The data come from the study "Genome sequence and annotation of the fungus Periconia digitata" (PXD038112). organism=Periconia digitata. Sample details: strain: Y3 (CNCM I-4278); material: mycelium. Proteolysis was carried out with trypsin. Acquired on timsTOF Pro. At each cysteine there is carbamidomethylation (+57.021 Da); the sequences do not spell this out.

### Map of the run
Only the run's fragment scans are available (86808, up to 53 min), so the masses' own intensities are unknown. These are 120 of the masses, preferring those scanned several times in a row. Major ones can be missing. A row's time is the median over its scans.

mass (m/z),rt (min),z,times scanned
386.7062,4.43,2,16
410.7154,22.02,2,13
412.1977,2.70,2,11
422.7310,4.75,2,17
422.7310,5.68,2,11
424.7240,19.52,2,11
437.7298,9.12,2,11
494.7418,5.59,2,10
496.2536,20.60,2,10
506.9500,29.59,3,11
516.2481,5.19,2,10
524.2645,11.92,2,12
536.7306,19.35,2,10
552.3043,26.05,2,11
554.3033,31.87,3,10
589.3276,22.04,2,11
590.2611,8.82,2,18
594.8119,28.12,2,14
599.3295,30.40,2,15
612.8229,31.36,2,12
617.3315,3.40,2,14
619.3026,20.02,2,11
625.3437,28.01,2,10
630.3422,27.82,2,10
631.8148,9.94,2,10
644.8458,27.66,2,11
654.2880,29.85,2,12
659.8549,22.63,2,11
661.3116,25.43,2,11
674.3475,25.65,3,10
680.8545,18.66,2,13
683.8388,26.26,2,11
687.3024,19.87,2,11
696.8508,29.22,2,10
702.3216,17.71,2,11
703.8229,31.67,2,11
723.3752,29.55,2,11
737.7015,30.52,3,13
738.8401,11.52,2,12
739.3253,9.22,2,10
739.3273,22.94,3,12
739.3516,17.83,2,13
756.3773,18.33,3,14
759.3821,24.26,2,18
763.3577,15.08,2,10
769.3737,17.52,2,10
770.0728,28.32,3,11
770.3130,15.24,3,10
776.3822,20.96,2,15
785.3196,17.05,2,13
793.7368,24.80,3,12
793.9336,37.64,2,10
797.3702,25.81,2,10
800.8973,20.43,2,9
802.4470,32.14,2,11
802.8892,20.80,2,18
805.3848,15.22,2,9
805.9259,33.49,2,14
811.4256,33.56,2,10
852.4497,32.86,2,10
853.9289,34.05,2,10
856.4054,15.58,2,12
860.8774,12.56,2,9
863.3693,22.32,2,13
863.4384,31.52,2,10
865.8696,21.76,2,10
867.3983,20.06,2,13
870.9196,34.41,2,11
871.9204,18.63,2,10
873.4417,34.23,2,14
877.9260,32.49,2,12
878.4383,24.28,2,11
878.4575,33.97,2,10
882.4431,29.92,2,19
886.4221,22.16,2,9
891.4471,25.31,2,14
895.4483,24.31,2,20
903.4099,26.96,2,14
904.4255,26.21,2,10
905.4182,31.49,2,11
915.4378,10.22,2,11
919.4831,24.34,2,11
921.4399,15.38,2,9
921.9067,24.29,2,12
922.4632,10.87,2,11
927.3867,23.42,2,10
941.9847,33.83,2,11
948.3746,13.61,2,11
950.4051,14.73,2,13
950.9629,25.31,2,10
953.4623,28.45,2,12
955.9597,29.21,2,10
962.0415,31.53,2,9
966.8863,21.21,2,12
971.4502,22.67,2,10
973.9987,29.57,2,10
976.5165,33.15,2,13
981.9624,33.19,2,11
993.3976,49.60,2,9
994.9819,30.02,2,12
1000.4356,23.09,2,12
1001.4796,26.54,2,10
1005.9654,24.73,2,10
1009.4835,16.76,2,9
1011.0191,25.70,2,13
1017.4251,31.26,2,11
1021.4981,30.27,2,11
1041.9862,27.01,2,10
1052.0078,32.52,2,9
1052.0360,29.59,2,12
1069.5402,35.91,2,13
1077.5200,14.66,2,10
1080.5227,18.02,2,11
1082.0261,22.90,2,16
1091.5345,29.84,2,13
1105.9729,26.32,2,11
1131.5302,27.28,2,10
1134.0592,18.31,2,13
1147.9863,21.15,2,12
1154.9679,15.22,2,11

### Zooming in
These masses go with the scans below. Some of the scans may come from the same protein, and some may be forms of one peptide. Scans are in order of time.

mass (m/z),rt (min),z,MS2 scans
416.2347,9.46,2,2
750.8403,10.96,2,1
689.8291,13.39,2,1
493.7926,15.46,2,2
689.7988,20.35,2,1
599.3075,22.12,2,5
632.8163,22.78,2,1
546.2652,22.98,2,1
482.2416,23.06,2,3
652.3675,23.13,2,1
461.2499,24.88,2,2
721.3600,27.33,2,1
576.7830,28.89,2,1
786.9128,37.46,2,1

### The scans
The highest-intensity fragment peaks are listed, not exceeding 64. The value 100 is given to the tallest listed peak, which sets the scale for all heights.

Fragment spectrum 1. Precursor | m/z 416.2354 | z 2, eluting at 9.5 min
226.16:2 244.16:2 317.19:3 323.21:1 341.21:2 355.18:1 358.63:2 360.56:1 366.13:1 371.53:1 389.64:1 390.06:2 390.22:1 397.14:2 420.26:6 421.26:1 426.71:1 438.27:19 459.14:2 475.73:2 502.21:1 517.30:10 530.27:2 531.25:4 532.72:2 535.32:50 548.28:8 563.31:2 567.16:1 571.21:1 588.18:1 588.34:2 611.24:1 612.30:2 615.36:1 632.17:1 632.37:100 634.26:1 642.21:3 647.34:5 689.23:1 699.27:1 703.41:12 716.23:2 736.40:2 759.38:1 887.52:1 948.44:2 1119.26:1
Rank 1: GAAPPPPKP 0.99
From: Uncharacterized protein (PDIGIT_LOCUS5287, A0A9W4U9R9)
Interpreted peaks: [(244.16, "y2 +KP"), (341.21, "y3 +P"), (438.27, "y4 +P"), (535.32, "y5 +P"), (632.37, "y6 +P"), (703.41, "y7 +A"), (323.21, "y3-H2O"), (420.26, "y4-H2O")]

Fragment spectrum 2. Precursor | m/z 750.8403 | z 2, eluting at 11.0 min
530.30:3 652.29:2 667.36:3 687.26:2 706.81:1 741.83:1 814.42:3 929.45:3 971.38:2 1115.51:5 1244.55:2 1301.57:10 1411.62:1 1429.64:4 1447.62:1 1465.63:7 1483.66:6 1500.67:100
Rank 1: AQGEGEDFHGNIAR 0.99
From: Probable beta-glucosidase E (PDIGIT_LOCUS1362, A0A9W4U620)
Interpreted peaks: [(530.30, "y5"), (667.36, "y6 +H"), (814.42, "y7 +F"), (929.45, "y8 +D"), (1115.51, "y10 +GE"), (1244.55, "y11 +E"), (1301.57, "y12 +G"), (1429.64, "y13 +Q"), (687.26, "b7"), (971.38, "b9 +FH"), (1411.62, "y13-H2O"), (706.81, "y13-NH3++"), (741.83, "precursor-H2O++"), (1500.67, "precursor")]

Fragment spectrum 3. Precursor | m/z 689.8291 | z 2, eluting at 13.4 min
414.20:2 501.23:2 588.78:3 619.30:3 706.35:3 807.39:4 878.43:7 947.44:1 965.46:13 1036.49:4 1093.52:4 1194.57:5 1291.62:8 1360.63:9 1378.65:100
Rank 1: SPTGASATSWGSAAK 0.99
From: Uncharacterized protein (PDIGIT_LOCUS5287, A0A9W4U9R9)
Interpreted peaks: [(619.30, "y6"), (706.35, "y7 +S"), (807.39, "y8 +T"), (878.43, "y9 +A"), (965.46, "y10 +S"), (1036.49, "y11 +A"), (1093.52, "y12 +G"), (1194.57, "y13 +T"), (1291.62, "y14 +P"), (414.20, "b5"), (501.23, "b6 +S"), (947.44, "y10-H2O"), (588.78, "y13-H2O++"), (1378.65, "precursor")]

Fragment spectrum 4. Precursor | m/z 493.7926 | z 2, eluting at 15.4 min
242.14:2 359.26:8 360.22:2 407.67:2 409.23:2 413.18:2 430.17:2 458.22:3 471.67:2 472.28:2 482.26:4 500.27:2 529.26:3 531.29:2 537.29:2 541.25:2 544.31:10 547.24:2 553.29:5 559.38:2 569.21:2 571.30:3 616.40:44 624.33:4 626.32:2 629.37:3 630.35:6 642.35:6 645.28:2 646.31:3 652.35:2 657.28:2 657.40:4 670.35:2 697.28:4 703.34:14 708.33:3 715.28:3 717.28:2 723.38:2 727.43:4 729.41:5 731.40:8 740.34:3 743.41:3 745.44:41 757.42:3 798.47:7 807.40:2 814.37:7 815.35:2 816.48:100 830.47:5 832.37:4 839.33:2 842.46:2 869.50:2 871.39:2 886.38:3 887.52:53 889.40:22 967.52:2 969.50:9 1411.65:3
Rank 1: VAAEGTVLVK 0.99
From: Probable beta-glucosidase E (PDIGIT_LOCUS1362, A0A9W4U620)
Interpreted peaks: [(359.26, "y3 +LVK"), (559.38, "y5 +TV"), (616.40, "y6 +G"), (745.44, "y7 +E"), (816.48, "y8 +A"), (887.52, "y9 +A"), (529.26, "b6"), (727.43, "y7-H2O"), (798.47, "y8-H2O"), (869.50, "y9-H2O")]

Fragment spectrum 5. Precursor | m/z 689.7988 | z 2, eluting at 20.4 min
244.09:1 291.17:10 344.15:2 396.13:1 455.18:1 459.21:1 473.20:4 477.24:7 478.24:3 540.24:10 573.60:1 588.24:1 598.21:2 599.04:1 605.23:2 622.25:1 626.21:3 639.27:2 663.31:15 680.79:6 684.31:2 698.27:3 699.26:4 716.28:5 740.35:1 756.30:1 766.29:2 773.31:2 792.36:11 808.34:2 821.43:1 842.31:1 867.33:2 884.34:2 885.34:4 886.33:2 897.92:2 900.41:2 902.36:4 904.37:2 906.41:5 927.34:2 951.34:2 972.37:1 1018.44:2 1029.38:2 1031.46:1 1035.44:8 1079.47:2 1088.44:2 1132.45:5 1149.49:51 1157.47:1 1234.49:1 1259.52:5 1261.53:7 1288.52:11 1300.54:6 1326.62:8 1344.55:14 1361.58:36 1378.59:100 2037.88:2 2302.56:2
Rank 1: TQNENEWWSGK 0.99
From: Uncharacterized protein (PDIGIT_LOCUS5287, A0A9W4U9R9)
Interpreted peaks: [(291.17, "y3 +SGK"), (477.24, "y4 +W"), (792.36, "y6 +EW"), (906.41, "y7 +N"), (1035.44, "y8 +E"), (1149.49, "y9 +N"), (639.27, "y10++ +Q"), (473.20, "b4"), (716.28, "b6 +NE"), (902.36, "b7 +W"), (1088.44, "b8 +W"), (1132.45, "y9-NH3"), (1259.52, "y10-H2O"), (698.27, "b6-H2O"), (699.26, "b6-NH3"), (885.34, "b7-NH3"), (1157.47, "b9-H2O"), (680.79, "precursor-H2O++"), (1378.59, "precursor")]

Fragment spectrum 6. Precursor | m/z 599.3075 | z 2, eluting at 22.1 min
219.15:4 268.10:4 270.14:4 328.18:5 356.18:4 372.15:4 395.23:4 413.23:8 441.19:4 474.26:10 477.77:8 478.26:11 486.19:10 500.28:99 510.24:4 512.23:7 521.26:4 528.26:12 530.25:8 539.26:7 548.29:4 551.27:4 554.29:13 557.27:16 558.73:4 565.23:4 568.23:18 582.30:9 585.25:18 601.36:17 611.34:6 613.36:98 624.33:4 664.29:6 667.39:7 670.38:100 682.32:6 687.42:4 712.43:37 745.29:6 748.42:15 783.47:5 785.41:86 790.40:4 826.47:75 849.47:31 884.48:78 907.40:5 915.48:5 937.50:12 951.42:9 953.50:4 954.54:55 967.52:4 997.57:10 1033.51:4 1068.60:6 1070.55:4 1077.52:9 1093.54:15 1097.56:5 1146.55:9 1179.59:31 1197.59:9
Rank 1: NEQNVLPLDR 0.99
From: Probable beta-glucosidase E (PDIGIT_LOCUS1362, A0A9W4U620)
Interpreted peaks: [(500.28, "y4"), (613.36, "y5 +L"), (712.43, "y6 +V"), (826.47, "y7 +N"), (954.54, "y8 +Q"), (477.77, "y8++"), (372.15, "b3 +NEQ"), (486.19, "b4 +N"), (585.25, "b5 +V"), (937.50, "y8-NH3"), (568.23, "b5-NH3")]

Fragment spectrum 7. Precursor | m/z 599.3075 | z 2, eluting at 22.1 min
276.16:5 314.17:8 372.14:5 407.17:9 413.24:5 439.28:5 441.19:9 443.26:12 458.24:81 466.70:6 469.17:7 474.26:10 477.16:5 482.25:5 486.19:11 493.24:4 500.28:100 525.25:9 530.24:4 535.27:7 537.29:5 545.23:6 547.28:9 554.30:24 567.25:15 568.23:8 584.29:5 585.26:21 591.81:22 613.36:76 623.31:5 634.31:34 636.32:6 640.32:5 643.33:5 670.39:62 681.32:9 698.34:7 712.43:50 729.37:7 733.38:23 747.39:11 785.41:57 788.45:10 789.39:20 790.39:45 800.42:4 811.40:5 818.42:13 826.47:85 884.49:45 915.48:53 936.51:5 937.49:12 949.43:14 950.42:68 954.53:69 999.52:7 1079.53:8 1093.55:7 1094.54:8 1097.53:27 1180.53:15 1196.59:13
Same precursor as scan 6 and at about the same time. The peaks in common include that scan's b4, b5, y4, y5, y6, y7 and y8.
Rank 1: NEQNVLPLDR 0.99
From: Probable beta-glucosidase E (PDIGIT_LOCUS1362, A0A9W4U620)
Interpreted peaks: [(500.28, "y4"), (613.36, "y5 +L"), (712.43, "y6 +V"), (826.47, "y7 +N"), (954.53, "y8 +Q"), (486.19, "b4"), (585.26, "b5 +V"), (698.34, "b6 +L"), (936.51, "y8-H2O"), (937.49, "y8-NH3"), (567.25, "b5-H2O"), (568.23, "b5-NH3"), (681.32, "b6-NH3")]

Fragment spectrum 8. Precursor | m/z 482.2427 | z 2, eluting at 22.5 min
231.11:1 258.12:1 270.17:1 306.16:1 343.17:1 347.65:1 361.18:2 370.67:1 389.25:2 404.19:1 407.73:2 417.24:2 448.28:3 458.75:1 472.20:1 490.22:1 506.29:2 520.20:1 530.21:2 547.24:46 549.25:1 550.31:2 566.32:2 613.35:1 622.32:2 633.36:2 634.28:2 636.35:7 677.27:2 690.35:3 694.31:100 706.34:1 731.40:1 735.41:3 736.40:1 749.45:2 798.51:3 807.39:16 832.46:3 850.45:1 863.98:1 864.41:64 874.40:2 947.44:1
Rank 1: VGIFGEDAR 0.99
From: Probable beta-glucosidase E (PDIGIT_LOCUS1362, A0A9W4U620)
Interpreted peaks: [(361.18, "y3 +DAR"), (490.22, "y4 +E"), (547.24, "y5 +G"), (694.31, "y6 +F"), (347.65, "y6++"), (807.39, "y7 +I"), (404.19, "y7++"), (864.41, "y8 +G"), (270.17, "b3 +VGI"), (417.24, "b4 +F"), (343.17, "y3-H2O"), (472.20, "y4-H2O"), (530.21, "y5-NH3"), (677.27, "y6-NH3"), (389.25, "a4")]

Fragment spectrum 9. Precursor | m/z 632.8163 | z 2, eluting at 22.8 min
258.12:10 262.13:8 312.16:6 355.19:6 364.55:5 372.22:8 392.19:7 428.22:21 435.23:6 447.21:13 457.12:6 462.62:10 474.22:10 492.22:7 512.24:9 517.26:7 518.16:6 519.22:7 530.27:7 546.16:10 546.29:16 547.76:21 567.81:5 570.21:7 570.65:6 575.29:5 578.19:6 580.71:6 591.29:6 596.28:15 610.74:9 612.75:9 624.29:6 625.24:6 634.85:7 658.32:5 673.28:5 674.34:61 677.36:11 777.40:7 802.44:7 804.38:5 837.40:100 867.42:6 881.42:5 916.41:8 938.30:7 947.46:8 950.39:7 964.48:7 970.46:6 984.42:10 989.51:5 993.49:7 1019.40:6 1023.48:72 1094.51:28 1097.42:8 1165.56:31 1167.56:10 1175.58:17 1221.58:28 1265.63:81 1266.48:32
Rank 1: VAAWYQVGQDK 0.99
From: Probable beta-glucosidase E (PDIGIT_LOCUS1362, A0A9W4U620)
Interpreted peaks: [(447.21, "y4"), (546.29, "y5 +V"), (674.34, "y6 +Q"), (837.40, "y7 +Y"), (1023.48, "y8 +W"), (512.24, "y8++"), (1094.51, "y9 +A"), (547.76, "y9++"), (1165.56, "y10 +A"), (428.22, "b4"), (591.29, "b5 +Y"), (624.29, "precursor-NH3++"), (258.12, "int. AW"), (492.22, "int. AAWY")]

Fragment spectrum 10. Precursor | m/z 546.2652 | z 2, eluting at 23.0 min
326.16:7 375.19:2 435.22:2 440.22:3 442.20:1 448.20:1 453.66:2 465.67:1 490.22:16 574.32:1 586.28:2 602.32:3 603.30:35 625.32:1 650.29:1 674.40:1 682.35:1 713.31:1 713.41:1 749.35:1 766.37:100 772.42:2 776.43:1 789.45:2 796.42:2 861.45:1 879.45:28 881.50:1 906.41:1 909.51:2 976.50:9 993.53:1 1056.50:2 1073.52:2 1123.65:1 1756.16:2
Rank 1: DPIYIDAER 0.99
From: Uncharacterized protein (PDIGIT_LOCUS5287, A0A9W4U9R9)
Interpreted peaks: [(375.19, "y3 +AER"), (490.22, "y4 +D"), (603.30, "y5 +I"), (766.37, "y6 +Y"), (879.45, "y7 +I"), (440.22, "y7++"), (976.50, "y8 +P"), (326.16, "b3 +DPI"), (602.32, "b5 +YI"), (586.28, "y5-NH3"), (749.35, "y6-NH3"), (861.45, "y7-H2O"), (574.32, "a5")]

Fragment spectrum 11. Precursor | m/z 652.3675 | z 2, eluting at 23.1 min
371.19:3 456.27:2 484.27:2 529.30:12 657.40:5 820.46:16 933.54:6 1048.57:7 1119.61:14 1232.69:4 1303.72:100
Rank 1: AIADIYKPISGR 0.99
From: Uncharacterized protein (PDIGIT_LOCUS5287, A0A9W4U9R9)
Interpreted peaks: [(529.30, "y5"), (657.40, "y6 +K"), (820.46, "y7 +Y"), (933.54, "y8 +I"), (1048.57, "y9 +D"), (1119.61, "y10 +A"), (1232.69, "y11 +I"), (371.19, "b4"), (484.27, "b5 +I"), (456.27, "a5"), (1303.72, "precursor")]

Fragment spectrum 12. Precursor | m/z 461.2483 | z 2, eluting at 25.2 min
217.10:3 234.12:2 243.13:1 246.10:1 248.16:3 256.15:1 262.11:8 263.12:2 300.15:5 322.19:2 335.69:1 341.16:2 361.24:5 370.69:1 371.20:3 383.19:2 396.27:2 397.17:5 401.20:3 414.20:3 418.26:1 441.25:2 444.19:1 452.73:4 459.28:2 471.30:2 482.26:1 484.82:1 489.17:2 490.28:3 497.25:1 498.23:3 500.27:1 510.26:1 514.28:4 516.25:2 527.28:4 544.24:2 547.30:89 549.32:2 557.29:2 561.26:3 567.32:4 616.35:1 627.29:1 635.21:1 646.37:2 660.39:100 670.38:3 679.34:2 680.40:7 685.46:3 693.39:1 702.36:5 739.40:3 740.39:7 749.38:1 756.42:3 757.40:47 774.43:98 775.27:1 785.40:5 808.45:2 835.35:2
Rank 1: FNIGEITK 0.99
From: Uncharacterized protein (PDIGIT_LOCUS5287, A0A9W4U9R9)
Interpreted peaks: [(248.16, "y2 +TK"), (361.24, "y3 +I"), (490.28, "y4 +E"), (547.30, "y5 +G"), (660.39, "y6 +I"), (774.43, "y7 +N"), (561.26, "b5"), (322.19, "y6-NH3++"), (756.42, "y7-H2O"), (757.40, "y7-NH3"), (544.24, "b5-NH3"), (243.13, "int. EI"), (300.15, "int. IGE"), (414.20, "int. NIGE")]

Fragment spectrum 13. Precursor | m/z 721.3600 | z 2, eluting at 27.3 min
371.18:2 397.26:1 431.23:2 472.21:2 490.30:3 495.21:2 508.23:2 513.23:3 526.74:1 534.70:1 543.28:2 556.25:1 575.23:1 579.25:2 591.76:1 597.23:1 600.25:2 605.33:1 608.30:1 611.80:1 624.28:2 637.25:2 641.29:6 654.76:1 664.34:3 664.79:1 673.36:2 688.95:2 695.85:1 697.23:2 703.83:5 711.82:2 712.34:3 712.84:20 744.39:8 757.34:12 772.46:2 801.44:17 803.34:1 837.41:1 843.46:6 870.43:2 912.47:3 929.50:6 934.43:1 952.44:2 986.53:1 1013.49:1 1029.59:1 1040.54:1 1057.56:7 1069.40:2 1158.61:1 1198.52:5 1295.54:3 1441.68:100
Rank 1: DPATQQPVDFPVK 0.99
From: Probable beta-glucosidase E (PDIGIT_LOCUS1362, A0A9W4U620)
Interpreted peaks: [(490.30, "y4"), (605.33, "y5 +D"), (801.44, "y7 +PV"), (929.50, "y8 +Q"), (1057.56, "y9 +Q"), (1158.61, "y10 +T"), (513.23, "b5"), (641.29, "b6 +Q"), (837.41, "b8 +PV"), (952.44, "b9 +D"), (912.47, "y8-NH3"), (1040.54, "y9-NH3"), (934.43, "b9-H2O")]
Likely co-fragmented peptide: DLENQVAELQQR, 2+, precursor 721.86. Ions: y3 431.23, y5 673.36, y6 744.39, y7 843.46

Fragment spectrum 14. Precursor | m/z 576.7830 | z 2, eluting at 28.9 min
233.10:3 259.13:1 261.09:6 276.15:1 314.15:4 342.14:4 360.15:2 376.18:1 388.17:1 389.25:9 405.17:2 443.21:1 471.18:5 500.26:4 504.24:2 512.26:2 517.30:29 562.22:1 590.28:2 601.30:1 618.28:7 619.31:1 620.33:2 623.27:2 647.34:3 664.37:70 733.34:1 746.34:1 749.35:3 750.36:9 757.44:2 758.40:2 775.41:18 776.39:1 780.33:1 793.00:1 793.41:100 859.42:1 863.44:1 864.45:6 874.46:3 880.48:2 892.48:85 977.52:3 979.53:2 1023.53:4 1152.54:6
Rank 1: EMVEFQLTR 0.99
From: Probable beta-glucosidase E (PDIGIT_LOCUS1362, A0A9W4U620)
Interpreted peaks: [(389.25, "y3 +LTR"), (517.30, "y4 +Q"), (664.37, "y5 +F"), (793.41, "y6 +E"), (892.48, "y7 +V"), (1023.53, "y8 +M"), (512.26, "y8++"), (261.09, "b2 +EM"), (360.15, "b3 +V"), (647.34, "y5-NH3"), (775.41, "y6-H2O"), (776.39, "y6-NH3"), (342.14, "b3-H2O"), (471.18, "b4-H2O"), (233.10, "a2"), (376.18, "int. VEF"), (405.17, "int. EFQ"), (504.24, "int. VEFQ")]

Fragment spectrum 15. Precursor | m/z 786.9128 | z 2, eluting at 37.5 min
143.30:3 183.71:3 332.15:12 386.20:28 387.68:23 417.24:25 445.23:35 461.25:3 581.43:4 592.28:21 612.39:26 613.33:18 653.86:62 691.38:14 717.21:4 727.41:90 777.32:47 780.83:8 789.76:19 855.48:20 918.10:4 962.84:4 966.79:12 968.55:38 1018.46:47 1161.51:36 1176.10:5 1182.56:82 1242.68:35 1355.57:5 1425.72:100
Rank 1: FPSLCLQDGPLGLR 0.90
From: Probable beta-glucosidase E (PDIGIT_LOCUS1362, A0A9W4U620)
Interpreted peaks: [(612.39, "y6"), (727.41, "y7 +D"), (855.48, "y8 +Q"), (968.55, "y9 +L"), (1018.46, "b9")]

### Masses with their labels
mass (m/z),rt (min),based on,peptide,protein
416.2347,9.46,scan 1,GAAPPPPKP,Uncharacterized protein (A0A9W4U9R9)
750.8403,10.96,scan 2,AQGEGEDFHGNIAR,Probable beta-glucosidase E (A0A9W4U620)
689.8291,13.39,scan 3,SPTGASATSWGSAAK,Uncharacterized protein (A0A9W4U9R9)
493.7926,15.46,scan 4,VAAEGTVLVK,Probable beta-glucosidase E (A0A9W4U620)
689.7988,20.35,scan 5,TQNENEWWSGK,Uncharacterized protein (A0A9W4U9R9)
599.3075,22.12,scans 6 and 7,NEQNVLPLDR,Probable beta-glucosidase E (A0A9W4U620)
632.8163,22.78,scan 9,VAAWYQVGQDK,Probable beta-glucosidase E (A0A9W4U620)
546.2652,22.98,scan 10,DPIYIDAER,Uncharacterized protein (A0A9W4U9R9)
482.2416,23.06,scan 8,VGIFGEDAR,Probable beta-glucosidase E (A0A9W4U620)
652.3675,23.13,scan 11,AIADIYKPISGR,Uncharacterized protein (A0A9W4U9R9)
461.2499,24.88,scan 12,FNIGEITK,Uncharacterized protein (A0A9W4U9R9)
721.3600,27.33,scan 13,DPATQQPVDFPVK,Probable beta-glucosidase E (A0A9W4U620)
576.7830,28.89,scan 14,EMVEFQLTR,Probable beta-glucosidase E (A0A9W4U620)
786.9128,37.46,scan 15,FPSLCLQDGPLGLR,Probable beta-glucosidase E (A0A9W4U620)

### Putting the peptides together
- Scans 1, 3, 5, 10, 11 and 12: 6 peptides of Uncharacterized protein (PDIGIT_LOCUS5287, A0A9W4U9R9). These scans cover residues 21-37, 73-84, 325-339, 342-350 and 392-402 of its 419 residues.
- Scans 2, 4, 6, 7, 8, 9, 13, 14 and 15: 8 peptides of Probable beta-glucosidase E (PDIGIT_LOCUS1362, A0A9W4U620). These scans cover residues 186-199, 435-445, 483-496, 498-517, 534-542, 904-916 and 953-961 of its 999 residues.